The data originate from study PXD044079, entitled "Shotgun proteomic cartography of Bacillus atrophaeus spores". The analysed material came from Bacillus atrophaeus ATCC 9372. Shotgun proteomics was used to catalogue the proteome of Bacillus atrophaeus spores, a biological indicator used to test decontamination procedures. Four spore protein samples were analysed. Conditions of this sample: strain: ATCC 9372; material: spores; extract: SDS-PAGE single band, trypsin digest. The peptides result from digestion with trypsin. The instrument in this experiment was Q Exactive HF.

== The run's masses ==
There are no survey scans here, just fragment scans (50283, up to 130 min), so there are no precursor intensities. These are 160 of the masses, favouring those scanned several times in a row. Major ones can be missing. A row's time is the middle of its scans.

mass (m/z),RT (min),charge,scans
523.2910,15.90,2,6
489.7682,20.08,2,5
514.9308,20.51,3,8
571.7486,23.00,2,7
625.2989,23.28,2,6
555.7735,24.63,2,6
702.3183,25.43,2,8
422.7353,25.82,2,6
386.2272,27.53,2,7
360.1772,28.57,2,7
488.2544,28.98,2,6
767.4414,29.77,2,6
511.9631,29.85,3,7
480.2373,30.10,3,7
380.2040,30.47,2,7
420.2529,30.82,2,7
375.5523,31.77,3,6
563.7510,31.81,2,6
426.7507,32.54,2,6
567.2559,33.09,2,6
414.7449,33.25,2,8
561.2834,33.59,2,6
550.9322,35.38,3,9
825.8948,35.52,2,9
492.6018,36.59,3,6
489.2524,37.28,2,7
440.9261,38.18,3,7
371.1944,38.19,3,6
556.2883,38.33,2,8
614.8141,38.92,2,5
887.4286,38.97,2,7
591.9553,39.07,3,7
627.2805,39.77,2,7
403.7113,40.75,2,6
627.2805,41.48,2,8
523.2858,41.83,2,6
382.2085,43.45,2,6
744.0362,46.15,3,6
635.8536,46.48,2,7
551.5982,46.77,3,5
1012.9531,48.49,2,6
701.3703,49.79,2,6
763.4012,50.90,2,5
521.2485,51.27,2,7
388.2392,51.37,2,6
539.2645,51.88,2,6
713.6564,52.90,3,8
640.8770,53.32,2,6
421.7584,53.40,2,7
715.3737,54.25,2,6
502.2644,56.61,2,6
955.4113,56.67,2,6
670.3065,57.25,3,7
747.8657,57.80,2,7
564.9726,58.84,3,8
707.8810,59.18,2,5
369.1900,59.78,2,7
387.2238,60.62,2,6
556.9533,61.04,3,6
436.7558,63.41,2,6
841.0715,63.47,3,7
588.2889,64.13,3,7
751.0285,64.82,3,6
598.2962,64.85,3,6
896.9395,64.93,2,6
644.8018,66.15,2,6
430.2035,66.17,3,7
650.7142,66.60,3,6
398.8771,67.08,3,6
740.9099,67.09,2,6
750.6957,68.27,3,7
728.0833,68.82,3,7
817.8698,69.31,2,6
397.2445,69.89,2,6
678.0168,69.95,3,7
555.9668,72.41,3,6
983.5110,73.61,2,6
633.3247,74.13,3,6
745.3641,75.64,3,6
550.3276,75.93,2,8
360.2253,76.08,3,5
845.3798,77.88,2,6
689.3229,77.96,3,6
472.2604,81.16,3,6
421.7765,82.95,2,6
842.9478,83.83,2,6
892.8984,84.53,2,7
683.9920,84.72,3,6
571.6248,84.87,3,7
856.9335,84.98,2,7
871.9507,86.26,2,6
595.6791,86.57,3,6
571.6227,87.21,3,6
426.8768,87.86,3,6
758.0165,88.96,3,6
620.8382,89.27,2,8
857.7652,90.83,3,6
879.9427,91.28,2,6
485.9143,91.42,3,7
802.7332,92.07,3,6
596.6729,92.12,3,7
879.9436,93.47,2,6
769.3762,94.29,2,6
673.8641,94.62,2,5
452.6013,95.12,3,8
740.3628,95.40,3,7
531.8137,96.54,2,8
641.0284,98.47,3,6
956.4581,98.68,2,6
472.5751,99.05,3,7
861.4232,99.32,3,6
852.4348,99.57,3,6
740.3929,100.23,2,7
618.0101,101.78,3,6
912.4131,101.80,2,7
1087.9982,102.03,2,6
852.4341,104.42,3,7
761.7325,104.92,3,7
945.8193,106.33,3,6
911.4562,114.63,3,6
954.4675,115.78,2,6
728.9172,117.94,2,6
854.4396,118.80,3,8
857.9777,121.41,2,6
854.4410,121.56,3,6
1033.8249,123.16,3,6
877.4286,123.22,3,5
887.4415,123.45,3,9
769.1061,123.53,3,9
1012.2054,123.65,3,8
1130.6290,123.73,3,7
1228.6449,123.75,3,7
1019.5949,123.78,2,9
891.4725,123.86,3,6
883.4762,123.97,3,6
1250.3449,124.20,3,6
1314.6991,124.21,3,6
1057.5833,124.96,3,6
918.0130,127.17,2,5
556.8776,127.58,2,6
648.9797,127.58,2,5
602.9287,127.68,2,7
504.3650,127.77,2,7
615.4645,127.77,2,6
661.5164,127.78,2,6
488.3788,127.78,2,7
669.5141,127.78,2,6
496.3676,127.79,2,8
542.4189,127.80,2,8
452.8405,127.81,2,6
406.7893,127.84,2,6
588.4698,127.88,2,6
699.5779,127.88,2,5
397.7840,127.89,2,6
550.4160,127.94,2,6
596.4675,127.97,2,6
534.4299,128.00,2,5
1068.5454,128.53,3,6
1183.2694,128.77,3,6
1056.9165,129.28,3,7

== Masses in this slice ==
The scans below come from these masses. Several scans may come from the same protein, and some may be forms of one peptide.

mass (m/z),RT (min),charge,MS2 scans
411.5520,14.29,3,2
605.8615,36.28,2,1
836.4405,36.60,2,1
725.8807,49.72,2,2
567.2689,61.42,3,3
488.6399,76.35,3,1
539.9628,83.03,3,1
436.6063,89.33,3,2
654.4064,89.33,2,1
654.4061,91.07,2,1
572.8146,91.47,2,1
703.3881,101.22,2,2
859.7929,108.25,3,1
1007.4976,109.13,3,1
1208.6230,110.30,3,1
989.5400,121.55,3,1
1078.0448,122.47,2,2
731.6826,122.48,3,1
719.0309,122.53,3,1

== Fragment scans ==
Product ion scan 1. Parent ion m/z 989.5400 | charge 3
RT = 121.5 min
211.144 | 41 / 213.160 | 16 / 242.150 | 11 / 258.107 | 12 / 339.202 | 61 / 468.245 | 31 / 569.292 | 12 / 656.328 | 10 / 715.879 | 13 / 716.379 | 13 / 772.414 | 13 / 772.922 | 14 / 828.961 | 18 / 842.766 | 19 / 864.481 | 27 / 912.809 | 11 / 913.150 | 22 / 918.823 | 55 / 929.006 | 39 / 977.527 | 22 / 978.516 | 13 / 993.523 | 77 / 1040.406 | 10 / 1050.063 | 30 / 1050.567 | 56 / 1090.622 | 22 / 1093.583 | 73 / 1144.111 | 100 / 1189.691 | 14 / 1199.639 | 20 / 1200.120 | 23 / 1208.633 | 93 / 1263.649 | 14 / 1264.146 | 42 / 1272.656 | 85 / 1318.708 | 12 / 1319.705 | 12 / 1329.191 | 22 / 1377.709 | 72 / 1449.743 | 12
Explained peaks:
* 211.14 = int. PL
* 213.16 = b2
* 242.15 = int. LQ
* 258.11 = int. QE
* 339.20 = int. PLQ
* 468.25 = int. PLQE
* 569.29 = int. PLQET
* 656.33 = int. PLQETS
* 715.88 = y12++
* 716.38 = y12++ isotope
* 772.41 = y13++
* 772.92 = y13++ isotope
* 828.96 = y14++
* 864.48 = y15++
* 918.82 = y24+++
* 929.01 = y16++
* 993.52 = y17++
* 1050.06 = y18++
* 1050.57 = y18++ isotope
* 1093.58 = y19++
* 1144.11 = y20++
* 1199.64 = y21-H2O++
* 1200.12 = y21-NH3++
* 1208.63 = y21++
* 1263.65 = y22-H2O++
* 1264.15 = y22-NH3++
* 1272.66 = y22++
* 1329.19 = y23++
* 1377.71 = y24++
Call: LVPLQETSIEEAILAINATWVTENRR
Confidence: 99%
Source protein: inositol-phosphate phosphatase (BATR1942_05110, A0ABM5LVY5)

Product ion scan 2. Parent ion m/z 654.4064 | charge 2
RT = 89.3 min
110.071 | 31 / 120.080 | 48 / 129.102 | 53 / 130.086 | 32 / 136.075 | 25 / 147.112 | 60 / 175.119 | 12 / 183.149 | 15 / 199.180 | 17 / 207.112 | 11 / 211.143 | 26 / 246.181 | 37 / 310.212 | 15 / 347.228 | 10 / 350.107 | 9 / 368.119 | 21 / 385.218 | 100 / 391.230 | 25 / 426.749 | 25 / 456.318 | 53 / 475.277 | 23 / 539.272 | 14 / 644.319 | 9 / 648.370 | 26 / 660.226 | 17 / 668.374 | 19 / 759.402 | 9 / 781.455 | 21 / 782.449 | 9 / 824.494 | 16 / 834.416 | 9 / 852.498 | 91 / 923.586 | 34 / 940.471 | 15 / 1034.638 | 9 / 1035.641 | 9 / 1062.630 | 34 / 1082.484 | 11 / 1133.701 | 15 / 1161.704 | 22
Explained peaks:
* 129.10 = y1-H2O
* 130.09 = y1-NH3
* 147.11 = y1
* 183.15 = int. PL-CO
* 211.14 = int. PL
* 246.18 = y2
* 310.21 = int. PLV
* 385.22 = b3
* 391.23 = b7++
* 426.75 = b8++
* 456.32 = y4
* 475.28 = b9++
* 668.37 = b6
* 781.46 = b7
* 824.49 = a8
* 852.50 = b8
* 923.59 = y9
* 1034.64 = a10
* 1035.64 = a10 isotope
* 1062.63 = b10
* 1133.70 = y11-H2O
* 1161.70 = b11
Call: RIDPSVLAPLVK
Confidence: 99%
Source protein: inositol-phosphate phosphatase (BATR1942_05110, A0ABM5LVY5)

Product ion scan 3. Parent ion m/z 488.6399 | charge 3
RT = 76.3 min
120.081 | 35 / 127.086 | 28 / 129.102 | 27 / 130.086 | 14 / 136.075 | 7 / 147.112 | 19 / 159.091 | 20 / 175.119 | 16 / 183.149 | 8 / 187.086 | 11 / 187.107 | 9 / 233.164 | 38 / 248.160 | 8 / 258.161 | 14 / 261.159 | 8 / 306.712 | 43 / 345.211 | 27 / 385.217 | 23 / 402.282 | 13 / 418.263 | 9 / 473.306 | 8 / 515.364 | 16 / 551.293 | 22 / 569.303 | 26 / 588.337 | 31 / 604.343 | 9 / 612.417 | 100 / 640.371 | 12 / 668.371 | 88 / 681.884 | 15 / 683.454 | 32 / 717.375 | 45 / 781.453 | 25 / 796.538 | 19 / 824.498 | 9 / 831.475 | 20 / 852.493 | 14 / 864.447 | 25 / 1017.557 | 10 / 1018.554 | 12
Relative to scan 2, the neutral mass is about 156.10 Da heavier. The peaks in common include scan 2's b3, b6, b7 and b8. Shifted by that mass: that scan's y2 to 402.28 (y3 here), y4 to 612.42 (y5 here).
Explained peaks:
* 127.09 = b2-NH3++
* 175.12 = y1
* 187.11 = int. SV
* 306.71 = y5++
* 385.22 = b3
* 402.28 = y3
* 515.36 = y4
* 551.29 = b5-H2O
* 569.30 = b5
* 612.42 = y5
* 640.37 = a6
* 668.37 = b6
* 683.45 = y6
* 781.45 = b7
* 796.54 = y7
* 824.50 = a8
* 852.49 = b8
Call: RIDPSVLAPLVKR
Confidence: 99%
Source protein: inositol-phosphate phosphatase (BATR1942_05110, A0ABM5LVY5)
Probably co-isolated: LFEDVNIK (2+, m/z 489.27): y1 147.11, b2 261.16, y4 473.31, y5 588.34, y6 717.38, y7 864.45

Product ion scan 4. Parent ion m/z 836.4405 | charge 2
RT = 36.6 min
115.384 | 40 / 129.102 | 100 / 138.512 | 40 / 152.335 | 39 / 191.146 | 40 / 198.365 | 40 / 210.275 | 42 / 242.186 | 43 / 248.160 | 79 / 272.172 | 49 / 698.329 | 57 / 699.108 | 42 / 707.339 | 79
Explained peaks:
* 129.10 = y1-H2O
* 242.19 = b2
* 248.16 = y2
* 707.34 = y12-NH3++
Call: IKQSMHENLTIETK
Confidence: 60%
Source protein: inositol-phosphate phosphatase (BATR1942_05110, A0ABM5LVY5), if the peptide is right

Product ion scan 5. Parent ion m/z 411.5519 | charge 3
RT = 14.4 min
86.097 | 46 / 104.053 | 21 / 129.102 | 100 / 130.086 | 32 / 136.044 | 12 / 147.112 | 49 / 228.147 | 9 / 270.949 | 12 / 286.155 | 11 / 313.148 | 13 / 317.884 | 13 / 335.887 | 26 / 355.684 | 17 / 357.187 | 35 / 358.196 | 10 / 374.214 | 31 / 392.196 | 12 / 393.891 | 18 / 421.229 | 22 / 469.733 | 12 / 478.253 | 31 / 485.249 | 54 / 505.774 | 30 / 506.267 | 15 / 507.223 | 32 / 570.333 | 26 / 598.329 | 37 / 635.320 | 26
Explained peaks:
* 86.10 = imm(L/I)
* 104.05 = imm(M)
* 129.10 = y1-H2O
* 130.09 = y1-NH3
* 147.11 = y1
* 228.15 = b2
* 357.19 = b3
* 392.20 = y3
* 421.23 = b7++
* 469.73 = b8-NH3++
* 478.25 = b8++
* 485.25 = b4
* 507.22 = y4
* 570.33 = a5
* 598.33 = b5
* 635.32 = y5
Call: RAEQLKDNMK
Confidence: 99%
Source protein: IolS (BATR1942_17900, A0ABM5M2W5)

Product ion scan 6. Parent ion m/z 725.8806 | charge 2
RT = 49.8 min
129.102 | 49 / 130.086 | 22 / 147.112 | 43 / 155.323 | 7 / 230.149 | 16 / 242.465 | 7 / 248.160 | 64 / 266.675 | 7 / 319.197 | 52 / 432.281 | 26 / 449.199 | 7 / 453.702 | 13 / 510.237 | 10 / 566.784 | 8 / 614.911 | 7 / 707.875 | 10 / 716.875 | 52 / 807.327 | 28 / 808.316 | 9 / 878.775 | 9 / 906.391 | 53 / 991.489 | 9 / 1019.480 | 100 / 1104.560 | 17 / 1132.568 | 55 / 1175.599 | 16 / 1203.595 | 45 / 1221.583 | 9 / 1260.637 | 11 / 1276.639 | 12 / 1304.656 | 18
Explained peaks:
* 129.10 = y1-H2O
* 130.09 = y1-NH3
* 147.11 = y1
* 230.15 = y2-H2O
* 248.16 = y2
* 319.20 = y3
* 432.28 = y4
* 453.70 = b7++
* 510.24 = b8++
* 566.78 = b9++
* 716.88 = prec-H2O++
* 807.33 = b6
* 906.39 = b7
* 991.49 = a8
* 1019.48 = b8
* 1132.57 = b9
* 1175.60 = a10
* 1203.60 = b10
* 1304.66 = b11
Call: EYNREDVIIATK
Confidence: 99%
Source protein: IolS (BATR1942_17900, A0ABM5M2W5)

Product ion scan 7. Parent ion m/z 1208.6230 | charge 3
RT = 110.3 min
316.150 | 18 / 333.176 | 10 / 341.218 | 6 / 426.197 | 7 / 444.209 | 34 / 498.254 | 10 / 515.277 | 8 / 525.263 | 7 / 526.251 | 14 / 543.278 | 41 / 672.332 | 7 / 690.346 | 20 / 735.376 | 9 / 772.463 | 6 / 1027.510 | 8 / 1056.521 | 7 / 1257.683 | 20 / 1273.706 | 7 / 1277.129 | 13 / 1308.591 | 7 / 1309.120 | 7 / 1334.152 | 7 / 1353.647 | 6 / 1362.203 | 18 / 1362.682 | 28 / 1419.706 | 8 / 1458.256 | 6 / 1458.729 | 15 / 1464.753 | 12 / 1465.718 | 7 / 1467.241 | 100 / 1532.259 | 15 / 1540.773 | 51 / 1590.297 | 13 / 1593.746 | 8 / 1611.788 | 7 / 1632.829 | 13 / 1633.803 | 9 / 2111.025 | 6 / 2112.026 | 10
Explained peaks:
* 316.15 = b3
* 341.22 = int. LQV
* 426.20 = b4-H2O
* 444.21 = b4
* 515.28 = a5
* 525.26 = b5-H2O
* 526.25 = b5-NH3
* 543.28 = b5
* 672.33 = b6-H2O
* 690.35 = b6
* 735.38 = y13++
* 772.46 = y7
* 1027.51 = y18++
* 1257.68 = y11
* 1277.13 = y24++
* 1353.65 = y26-NH3++
* 1362.20 = y26++
* 1458.26 = y28-H2O++
* 1458.73 = y28-NH3++
* 1467.24 = y28++
* 1532.26 = y29-NH3++
* 1540.77 = y29++
* 1590.30 = y30++
* 1632.83 = y14
* 2111.03 = y19
* 2112.03 = y19 isotope
Call: SDLQVFPIGLGTNAVGGHNLYPDLNEEAGKELVR selected as M+1
Confidence: 90%
Source protein: IolS (BATR1942_17900, A0ABM5M2W5)

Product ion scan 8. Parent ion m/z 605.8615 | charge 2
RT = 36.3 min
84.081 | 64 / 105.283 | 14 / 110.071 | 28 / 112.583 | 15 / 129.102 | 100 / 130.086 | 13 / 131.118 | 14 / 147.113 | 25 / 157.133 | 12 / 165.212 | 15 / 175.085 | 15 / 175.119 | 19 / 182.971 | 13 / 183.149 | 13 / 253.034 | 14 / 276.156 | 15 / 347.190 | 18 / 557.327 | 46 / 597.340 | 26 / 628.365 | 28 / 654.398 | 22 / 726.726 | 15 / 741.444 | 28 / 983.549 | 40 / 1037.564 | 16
Explained peaks:
* 84.08 = imm(K-NH3)
* 129.10 = y1-H2O
* 130.09 = y1-NH3
* 147.11 = y1
* 276.16 = y2
* 347.19 = y3
* 557.33 = y5
* 597.34 = prec-NH3++
* 628.37 = y6
* 654.40 = b6
* 741.44 = y7
* 983.55 = y9
Call: KVNQLAPIAEK
Confidence: 99%
Source protein: IolS (BATR1942_17900, A0ABM5M2W5)

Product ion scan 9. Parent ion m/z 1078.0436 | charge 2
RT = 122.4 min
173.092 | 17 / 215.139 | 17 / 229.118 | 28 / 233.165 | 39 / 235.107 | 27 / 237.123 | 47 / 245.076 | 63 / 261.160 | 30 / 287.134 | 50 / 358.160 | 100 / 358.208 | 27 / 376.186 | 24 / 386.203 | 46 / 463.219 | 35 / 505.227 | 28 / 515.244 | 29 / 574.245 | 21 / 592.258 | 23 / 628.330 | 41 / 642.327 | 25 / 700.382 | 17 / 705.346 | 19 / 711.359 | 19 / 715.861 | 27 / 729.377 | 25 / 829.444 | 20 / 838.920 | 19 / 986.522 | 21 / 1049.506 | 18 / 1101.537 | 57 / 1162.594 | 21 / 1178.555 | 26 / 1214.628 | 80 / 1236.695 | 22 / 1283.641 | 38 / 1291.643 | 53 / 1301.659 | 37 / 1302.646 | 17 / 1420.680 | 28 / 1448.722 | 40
Explained peaks:
* 173.09 = b2
* 215.14 = int. LT
* 229.12 = int. VE
* 233.17 = int. FI-CO
* 235.11 = int. SF
* 237.12 = y2
* 245.08 = int. ED
* 261.16 = int. FI
* 287.13 = b3
* 358.16 = int. EDI
* 358.21 = a4
* 376.19 = int. FID
* 386.20 = b4
* 463.22 = int. DISF
* 505.23 = int. FIDE
* 515.24 = b5
* 628.33 = b6
* 642.33 = b12-H2O++
* 705.35 = y12-NH3++
* 711.36 = b7-H2O
* 715.86 = b13-H2O++
* 729.38 = b7
* 838.92 = b15++
* 986.52 = b9
* 1101.54 = b10
* 1214.63 = b11
* 1283.64 = b12-H2O
* 1301.66 = b12
* 1448.72 = b13
Call: TANVELTKEDISFIDELFA
Confidence: 99%
Source protein: IolS (BATR1942_17900, A0ABM5M2W5)

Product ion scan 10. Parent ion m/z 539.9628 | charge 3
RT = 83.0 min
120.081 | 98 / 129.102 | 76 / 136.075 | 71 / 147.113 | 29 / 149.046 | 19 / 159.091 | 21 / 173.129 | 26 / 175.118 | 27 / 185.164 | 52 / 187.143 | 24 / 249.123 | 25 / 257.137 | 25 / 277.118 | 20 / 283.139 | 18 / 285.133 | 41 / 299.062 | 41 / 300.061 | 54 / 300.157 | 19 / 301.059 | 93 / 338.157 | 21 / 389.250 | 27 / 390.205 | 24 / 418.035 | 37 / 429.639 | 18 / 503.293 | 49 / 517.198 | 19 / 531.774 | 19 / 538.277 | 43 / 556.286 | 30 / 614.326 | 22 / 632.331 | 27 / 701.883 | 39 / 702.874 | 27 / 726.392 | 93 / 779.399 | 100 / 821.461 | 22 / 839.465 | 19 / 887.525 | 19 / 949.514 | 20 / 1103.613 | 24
Explained peaks:
* 120.08 = imm(F)
* 129.10 = y1-H2O
* 147.11 = y1
* 249.12 = int. FE-CO
* 257.14 = a2
* 277.12 = int. FE
* 285.13 = b2
* 338.16 = b3-H2O
* 389.25 = y4
* 390.21 = y7++
* 503.29 = y5
* 538.28 = b5-H2O
* 556.29 = b5
* 614.33 = y6-H2O
* 632.33 = y6
* 726.39 = b7
* 779.40 = y7
* 821.46 = b8-H2O
* 839.47 = b8
* 949.51 = y9
Call: HFAISIGIFENGKGK
Confidence: 99%
Source protein: inositol-phosphate phosphatase (BATR1942_05110, A0ABM5LVY5)

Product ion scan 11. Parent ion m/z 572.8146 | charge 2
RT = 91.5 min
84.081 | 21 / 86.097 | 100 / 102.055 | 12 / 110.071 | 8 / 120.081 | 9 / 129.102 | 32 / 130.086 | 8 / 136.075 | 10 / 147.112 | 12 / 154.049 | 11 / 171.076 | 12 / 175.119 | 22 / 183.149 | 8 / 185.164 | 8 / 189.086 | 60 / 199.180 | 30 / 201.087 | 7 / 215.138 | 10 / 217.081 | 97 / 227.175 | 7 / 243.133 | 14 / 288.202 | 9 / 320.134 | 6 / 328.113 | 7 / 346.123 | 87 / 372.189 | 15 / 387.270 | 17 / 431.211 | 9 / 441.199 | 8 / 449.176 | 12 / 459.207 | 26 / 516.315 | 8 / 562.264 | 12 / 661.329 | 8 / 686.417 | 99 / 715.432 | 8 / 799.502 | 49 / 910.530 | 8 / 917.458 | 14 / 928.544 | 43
Explained peaks:
* 86.10 = imm(L/I)
* 102.06 = imm(E)
* 175.12 = y1
* 189.09 = a2
* 199.18 = int. LI-CO
* 215.14 = int. EL-CO
* 217.08 = b2
* 227.18 = int. LI
* 243.13 = int. EL
* 288.20 = y2
* 328.11 = b3-H2O
* 346.12 = b3
* 387.27 = y3
* 431.21 = a4
* 441.20 = b4-H2O
* 459.21 = b4
* 516.32 = y4
* 686.42 = y6
* 799.50 = y7
* 910.53 = y8-H2O
* 928.54 = y8
Call: SEELIGEVLR
Confidence: 99%
Source protein: IolS (BATR1942_17900, A0ABM5M2W5)

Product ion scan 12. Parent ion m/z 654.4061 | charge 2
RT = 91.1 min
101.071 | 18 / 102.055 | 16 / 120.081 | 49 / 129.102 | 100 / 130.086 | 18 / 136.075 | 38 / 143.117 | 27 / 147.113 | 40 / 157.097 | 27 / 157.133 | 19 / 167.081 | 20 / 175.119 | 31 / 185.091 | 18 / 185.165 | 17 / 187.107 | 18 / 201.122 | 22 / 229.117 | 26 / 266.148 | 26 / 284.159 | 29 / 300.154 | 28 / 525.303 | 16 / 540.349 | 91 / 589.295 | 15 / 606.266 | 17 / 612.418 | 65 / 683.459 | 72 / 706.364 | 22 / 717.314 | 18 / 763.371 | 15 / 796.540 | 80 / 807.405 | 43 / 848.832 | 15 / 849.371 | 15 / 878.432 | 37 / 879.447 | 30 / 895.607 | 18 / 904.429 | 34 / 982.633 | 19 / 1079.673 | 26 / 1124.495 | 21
Relative to scan 3, this peptide measures about 156.10 Da lighter. Recurring here: that scan's y1, y5, y6 and y7. Shifted by that mass: scan 3's b3 to 229.12 (b2 here).
Explained peaks:
* 175.12 = y1
* 201.12 = a2
* 229.12 = b2
* 266.15 = int. PSV-H2O
* 284.16 = int. PSV
* 540.35 = y10++
* 612.42 = y5
* 683.46 = y6
* 796.54 = y7
* 895.61 = y8
* 982.63 = y9
Call: IDPSVLAPLVKR
Confidence: 99%
Source protein: inositol-phosphate phosphatase (BATR1942_05110, A0ABM5LVY5)

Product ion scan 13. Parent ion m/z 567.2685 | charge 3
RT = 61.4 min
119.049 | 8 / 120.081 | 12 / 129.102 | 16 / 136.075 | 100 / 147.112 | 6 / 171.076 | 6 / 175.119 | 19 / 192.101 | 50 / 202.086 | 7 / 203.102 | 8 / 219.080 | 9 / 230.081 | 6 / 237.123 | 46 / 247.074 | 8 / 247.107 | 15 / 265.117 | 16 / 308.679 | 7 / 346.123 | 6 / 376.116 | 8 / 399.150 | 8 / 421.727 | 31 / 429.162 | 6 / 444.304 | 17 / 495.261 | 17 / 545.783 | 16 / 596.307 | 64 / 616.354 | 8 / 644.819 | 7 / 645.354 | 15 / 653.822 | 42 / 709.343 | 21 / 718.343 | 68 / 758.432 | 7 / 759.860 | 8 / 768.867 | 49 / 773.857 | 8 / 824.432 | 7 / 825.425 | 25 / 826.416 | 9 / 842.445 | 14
Explained peaks:
* 120.08 = imm(F)
* 136.08 = imm(Y)
* 175.12 = y1
* 203.10 = int. TT
* 237.12 = a2
* 247.11 = b2-H2O
* 265.12 = b2
* 308.68 = y5++
* 346.12 = int. TED
* 399.15 = int. PEGD
* 421.73 = y7++
* 444.30 = y3
* 495.26 = y8++
* 545.78 = y9++
* 596.31 = y10++
* 616.35 = y5
* 644.82 = y11-H2O++
* 653.82 = y11++
* 709.34 = y12-H2O++
* 718.34 = y12++
* 759.86 = y13-H2O++
* 768.87 = y13++
* 824.43 = y7-H2O
* 825.43 = y7-NH3
* 842.45 = y7
Call: YTEDTTFPEGDLRR
Confidence: 99%
Source protein: IolS (BATR1942_17900, A0ABM5M2W5)

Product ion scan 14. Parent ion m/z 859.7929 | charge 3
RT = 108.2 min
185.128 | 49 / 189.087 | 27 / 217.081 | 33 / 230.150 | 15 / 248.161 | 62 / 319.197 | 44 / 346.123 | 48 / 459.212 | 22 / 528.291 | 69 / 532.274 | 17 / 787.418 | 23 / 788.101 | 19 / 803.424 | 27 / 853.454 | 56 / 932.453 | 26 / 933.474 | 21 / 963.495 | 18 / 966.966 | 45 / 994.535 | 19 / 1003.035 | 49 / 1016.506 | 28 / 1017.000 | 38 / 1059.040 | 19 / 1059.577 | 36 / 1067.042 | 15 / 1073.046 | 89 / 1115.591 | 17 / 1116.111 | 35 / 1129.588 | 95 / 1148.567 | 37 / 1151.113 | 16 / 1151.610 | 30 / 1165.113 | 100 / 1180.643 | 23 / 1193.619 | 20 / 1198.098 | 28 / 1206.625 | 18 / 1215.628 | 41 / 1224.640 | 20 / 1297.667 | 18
Explained peaks:
* 185.13 = int. IA
* 189.09 = a2
* 217.08 = b2
* 230.15 = y2-H2O
* 248.16 = y2
* 319.20 = y3
* 346.12 = b3
* 459.21 = b4
* 853.45 = prec-H2O+++
* 966.97 = b16++
* 994.54 = y17-NH3++
* 1003.04 = y17++
* 1016.51 = b17++
* 1017.00 = b17++ isotope
* 1059.58 = y18++
* 1073.05 = b18++
* 1116.11 = y19++
* 1129.59 = b19++
* 1165.11 = b20++
* 1180.64 = y20++
* 1206.63 = b21-H2O++
* 1215.63 = b21++
Call: SEELIGEVLREYNREDVIIATK selected as M+1
Confidence: 90%
Source protein: IolS (BATR1942_17900, A0ABM5M2W5)

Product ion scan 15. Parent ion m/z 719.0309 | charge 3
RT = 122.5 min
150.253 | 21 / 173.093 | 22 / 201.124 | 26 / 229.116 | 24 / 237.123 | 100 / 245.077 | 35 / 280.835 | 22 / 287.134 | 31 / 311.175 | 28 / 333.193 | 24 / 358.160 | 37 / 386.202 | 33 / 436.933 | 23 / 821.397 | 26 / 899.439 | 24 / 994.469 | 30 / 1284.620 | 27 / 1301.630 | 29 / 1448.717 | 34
The same neutral mass as scan 9, at another charge and at about the same time. The peaks in common include scan 9's b2, b3, b4, b13 and y2.
Explained peaks:
* 173.09 = b2
* 201.12 = int. IS
* 229.12 = int. VE
* 237.12 = y2
* 245.08 = int. ED
* 287.13 = b3
* 358.16 = int. EDI
* 386.20 = b4
* 1284.62 = b12-NH3
* 1448.72 = b13
Call: TANVELTKEDISFIDELFA
Confidence: 90%
Source protein: IolS (BATR1942_17900, A0ABM5M2W5)

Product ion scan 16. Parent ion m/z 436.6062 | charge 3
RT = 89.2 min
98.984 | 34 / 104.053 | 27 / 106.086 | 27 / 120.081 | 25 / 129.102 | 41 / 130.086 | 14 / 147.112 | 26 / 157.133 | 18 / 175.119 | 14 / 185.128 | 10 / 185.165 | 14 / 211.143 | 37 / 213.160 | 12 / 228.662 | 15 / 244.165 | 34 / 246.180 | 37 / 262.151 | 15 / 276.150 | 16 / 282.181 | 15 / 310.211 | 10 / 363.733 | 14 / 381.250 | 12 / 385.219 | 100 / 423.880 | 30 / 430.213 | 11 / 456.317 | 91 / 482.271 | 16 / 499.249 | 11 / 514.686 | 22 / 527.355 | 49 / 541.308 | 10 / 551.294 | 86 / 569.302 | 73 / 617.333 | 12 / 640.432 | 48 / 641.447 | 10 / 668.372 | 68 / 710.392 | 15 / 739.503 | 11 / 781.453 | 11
The same neutral mass as scan 2, at another charge and at about the same time. The peaks in common include scan 2's b3, b6, b7, y1, y2 and y4.
Explained peaks:
* 129.10 = y1-H2O
* 130.09 = y1-NH3
* 147.11 = y1
* 157.13 = int. LA-CO
* 185.13 = int. LA
* 185.17 = int. VL-CO
* 211.14 = int. PL
* 213.16 = int. VL
* 228.66 = y4++
* 246.18 = y2
* 276.15 = b5-H2O++
* 282.18 = int. LAP
* 310.21 = int. PLV
* 381.25 = int. VLAP
* 385.22 = b3
* 456.32 = y4
* 482.27 = b4
* 527.36 = y5
* 541.31 = a5
* 551.29 = b5-H2O
* 569.30 = b5
* 640.43 = y6
* 668.37 = b6
* 739.50 = y7
* 781.45 = b7
Call: RIDPSVLAPLVK
Confidence: 99%
Source protein: inositol-phosphate phosphatase (BATR1942_05110, A0ABM5LVY5)

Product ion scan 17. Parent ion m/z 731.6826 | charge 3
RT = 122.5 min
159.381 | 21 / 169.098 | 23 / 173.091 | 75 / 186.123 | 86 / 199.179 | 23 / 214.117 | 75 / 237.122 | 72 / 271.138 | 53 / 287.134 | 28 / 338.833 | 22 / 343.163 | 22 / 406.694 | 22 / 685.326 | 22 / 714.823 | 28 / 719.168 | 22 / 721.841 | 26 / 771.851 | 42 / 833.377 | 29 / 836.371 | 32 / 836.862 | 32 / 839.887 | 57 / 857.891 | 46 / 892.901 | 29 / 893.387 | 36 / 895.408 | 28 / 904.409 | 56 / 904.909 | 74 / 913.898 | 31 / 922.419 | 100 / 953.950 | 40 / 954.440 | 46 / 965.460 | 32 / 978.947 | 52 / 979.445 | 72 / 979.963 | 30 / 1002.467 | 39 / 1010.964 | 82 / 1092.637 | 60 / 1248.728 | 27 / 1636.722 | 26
Explained peaks:
* 173.09 = b2
* 186.12 = int. NV-CO
* 214.12 = int. NV
* 237.12 = y2
* 287.13 = b3
* 839.89 = y14++
* 857.89 = b15++
* 895.41 = y15-H2O++
* 904.41 = y15++
* 904.91 = y15++ isotope
* 913.90 = b16-NH3++
* 922.42 = b16++
* 953.95 = y16++
* 978.95 = b17++
* 979.45 = b17++ isotope
* 1002.47 = y17-NH3++
* 1010.96 = y17++
Call: TANVELTKEDISFIDELFA plus a potassium ion in place of a proton (+37.956 Da), site not determined
Confidence: 40%
Source protein: IolS (BATR1942_17900, A0ABM5M2W5), if the peptide is right

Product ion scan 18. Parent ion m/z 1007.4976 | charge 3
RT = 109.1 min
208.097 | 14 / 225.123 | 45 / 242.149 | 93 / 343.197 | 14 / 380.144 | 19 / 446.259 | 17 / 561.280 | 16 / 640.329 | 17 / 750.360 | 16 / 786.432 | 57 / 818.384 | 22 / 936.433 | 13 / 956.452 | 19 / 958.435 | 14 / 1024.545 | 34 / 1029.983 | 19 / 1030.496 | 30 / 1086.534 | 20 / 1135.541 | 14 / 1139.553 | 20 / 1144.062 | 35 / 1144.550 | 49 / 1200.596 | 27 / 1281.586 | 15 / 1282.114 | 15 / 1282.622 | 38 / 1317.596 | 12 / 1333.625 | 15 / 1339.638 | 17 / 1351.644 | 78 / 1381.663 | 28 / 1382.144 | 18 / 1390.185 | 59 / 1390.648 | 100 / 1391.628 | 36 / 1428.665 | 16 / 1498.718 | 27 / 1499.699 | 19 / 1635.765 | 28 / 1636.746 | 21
Explained peaks:
* 225.12 = b2-NH3
* 242.15 = b2
* 343.20 = b3
* 380.14 = int. TDY
* 446.26 = y4
* 561.28 = y5
* 640.33 = int. PKDEAV
* 786.43 = y7
* 818.38 = y14++
* 956.45 = y16++
* 1024.55 = y9
* 1029.98 = y17++
* 1086.53 = y18++
* 1135.54 = y19-NH3++
* 1139.55 = y10
* 1144.06 = y19++
* 1200.60 = y20++
* 1282.11 = y21++
* 1282.62 = y21++ isotope
* 1333.63 = y12-H2O
* 1339.64 = y22++
* 1351.64 = y12
* 1381.66 = y23-NH3++
* 1390.19 = y23++
* 1428.67 = b24-H2O++
* 1498.72 = y13
* 1635.77 = y14
Call: LQTDYIDLFYIHFPDDHTPKDEAVK
Confidence: 99%
Source protein: IolS (BATR1942_17900, A0ABM5M2W5)

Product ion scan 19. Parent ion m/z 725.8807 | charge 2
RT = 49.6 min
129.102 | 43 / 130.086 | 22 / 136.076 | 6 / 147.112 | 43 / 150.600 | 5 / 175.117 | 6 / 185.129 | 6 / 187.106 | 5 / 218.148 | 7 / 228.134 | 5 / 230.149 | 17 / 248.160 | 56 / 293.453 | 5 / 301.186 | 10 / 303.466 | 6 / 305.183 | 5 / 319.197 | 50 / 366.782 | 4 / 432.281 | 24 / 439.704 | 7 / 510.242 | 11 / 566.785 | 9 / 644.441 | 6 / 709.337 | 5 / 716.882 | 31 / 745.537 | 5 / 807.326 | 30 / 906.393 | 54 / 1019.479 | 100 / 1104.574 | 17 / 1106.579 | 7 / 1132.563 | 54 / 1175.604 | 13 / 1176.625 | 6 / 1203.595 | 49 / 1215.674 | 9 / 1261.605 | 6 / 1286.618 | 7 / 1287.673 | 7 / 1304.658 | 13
The same precursor as scan 6 and at about the same time. Shared peaks include that scan's b9, b9++, b10, b11, y1, y2, y3 and y4.
Explained peaks:
* 129.10 = y1-H2O
* 130.09 = y1-NH3
* 136.08 = imm(Y)
* 147.11 = y1
* 185.13 = int. IA
* 230.15 = y2-H2O
* 248.16 = y2
* 301.19 = y3-H2O
* 319.20 = y3
* 432.28 = y4
* 510.24 = b8++
* 566.79 = b9++
* 807.33 = b6
* 906.39 = b7
* 1019.48 = b8
* 1104.57 = a9
* 1132.56 = b9
* 1175.60 = a10
* 1203.60 = b10
* 1304.66 = b11
Call: EYNREDVIIATK
Confidence: 99%
Source protein: IolS (BATR1942_17900, A0ABM5M2W5)

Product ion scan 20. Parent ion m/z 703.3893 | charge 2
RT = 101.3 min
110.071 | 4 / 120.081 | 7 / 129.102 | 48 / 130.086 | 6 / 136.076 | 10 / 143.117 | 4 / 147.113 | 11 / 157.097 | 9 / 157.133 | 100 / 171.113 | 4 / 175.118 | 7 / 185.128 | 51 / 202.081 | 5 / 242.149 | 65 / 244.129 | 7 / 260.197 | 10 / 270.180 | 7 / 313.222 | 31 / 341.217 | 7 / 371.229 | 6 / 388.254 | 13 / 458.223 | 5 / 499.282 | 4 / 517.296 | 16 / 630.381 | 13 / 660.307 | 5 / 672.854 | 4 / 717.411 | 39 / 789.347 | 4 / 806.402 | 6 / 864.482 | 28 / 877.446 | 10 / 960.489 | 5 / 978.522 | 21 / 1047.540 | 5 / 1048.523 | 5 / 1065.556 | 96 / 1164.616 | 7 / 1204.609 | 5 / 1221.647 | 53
Explained peaks:
* 120.08 = imm(F)
* 129.10 = y1-H2O
* 130.09 = y1-NH3
* 143.12 = int. IG-CO
* 147.11 = y1
* 157.10 = int. GV
* 157.13 = a2
* 171.11 = int. IG
* 185.13 = b2
* 202.08 = int. SN
* 242.15 = b3
* 244.13 = int. GVS
* 260.20 = y2
* 270.18 = int. IGV
* 313.22 = a4
* 341.22 = b4
* 371.23 = y3-NH3
* 388.25 = y3
* 458.22 = int. SLEQ
* 499.28 = y4-H2O
* 517.30 = y4
* 630.38 = y5
* 717.41 = y6
* 864.48 = y7
* 978.52 = y8
* 1047.54 = y9-H2O
* 1048.52 = y9-NH3
* 1065.56 = y9
* 1164.62 = y10
* 1204.61 = y11-NH3
* 1221.65 = y11
Call: AIGVSNFSLEQLK
Confidence: 99%
Source protein: IolS (BATR1942_17900, A0ABM5M2W5)

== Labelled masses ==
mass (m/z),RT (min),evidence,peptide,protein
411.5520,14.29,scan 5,RAEQLKDNMK,IolS (A0ABM5M2W5)
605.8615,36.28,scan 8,KVNQLAPIAEK,IolS (A0ABM5M2W5)
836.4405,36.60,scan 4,IKQSMHENLTIETK (uncertain),"inositol-phosphate phosphatase (A0ABM5LVY5), if the peptide is right"
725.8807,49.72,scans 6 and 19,EYNREDVIIATK,IolS (A0ABM5M2W5)
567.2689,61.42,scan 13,YTEDTTFPEGDLRR,IolS (A0ABM5M2W5)
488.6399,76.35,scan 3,RIDPSVLAPLVKR,inositol-phosphate phosphatase (A0ABM5LVY5)
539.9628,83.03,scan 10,HFAISIGIFENGKGK,inositol-phosphate phosphatase (A0ABM5LVY5)
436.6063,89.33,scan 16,RIDPSVLAPLVK,inositol-phosphate phosphatase (A0ABM5LVY5)
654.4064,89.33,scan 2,RIDPSVLAPLVK,inositol-phosphate phosphatase (A0ABM5LVY5)
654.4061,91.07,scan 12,IDPSVLAPLVKR,inositol-phosphate phosphatase (A0ABM5LVY5)
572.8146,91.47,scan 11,SEELIGEVLR,IolS (A0ABM5M2W5)
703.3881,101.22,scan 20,AIGVSNFSLEQLK,IolS (A0ABM5M2W5)
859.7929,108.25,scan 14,SEELIGEVLREYNREDVIIATK selected as M+1,IolS (A0ABM5M2W5)
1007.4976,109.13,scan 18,LQTDYIDLFYIHFPDDHTPKDEAVK,IolS (A0ABM5M2W5)
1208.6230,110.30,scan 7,SDLQVFPIGLGTNAVGGHNLYPDLNEEAGKELVR selected as M+1,IolS (A0ABM5M2W5)
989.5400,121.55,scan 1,LVPLQETSIEEAILAINATWVTENRR,inositol-phosphate phosphatase (A0ABM5LVY5)
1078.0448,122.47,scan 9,TANVELTKEDISFIDELFA,IolS (A0ABM5M2W5)
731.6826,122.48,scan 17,"TANVELTKEDISFIDELFA and a potassium ion in place of a proton (+37.956 Da), position not fixed by the fragments (only a guess)","IolS (A0ABM5M2W5), if the peptide is right"
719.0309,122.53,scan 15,TANVELTKEDISFIDELFA,IolS (A0ABM5M2W5)

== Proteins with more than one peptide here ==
- Scans 1, 2, 3, 10, 12 and 16: 5 peptides of inositol-phosphate phosphatase (BATR1942_05110, A0ABM5LVY5). These scans cover residues 101-115 and 143-180 of its 265 residues. Scan 4 may belong here too.
- Scans 5, 6, 7, 8, 9, 11, 13, 14, 15, 18, 19 and 20: 10 peptides of IolS (BATR1942_17900, A0ABM5M2W5). These scans cover residues 9-42, 63-84, 114-138, 151-163, 215-228, 244-254 and 282-310 of its 310 residues. Scan 17 may belong here too.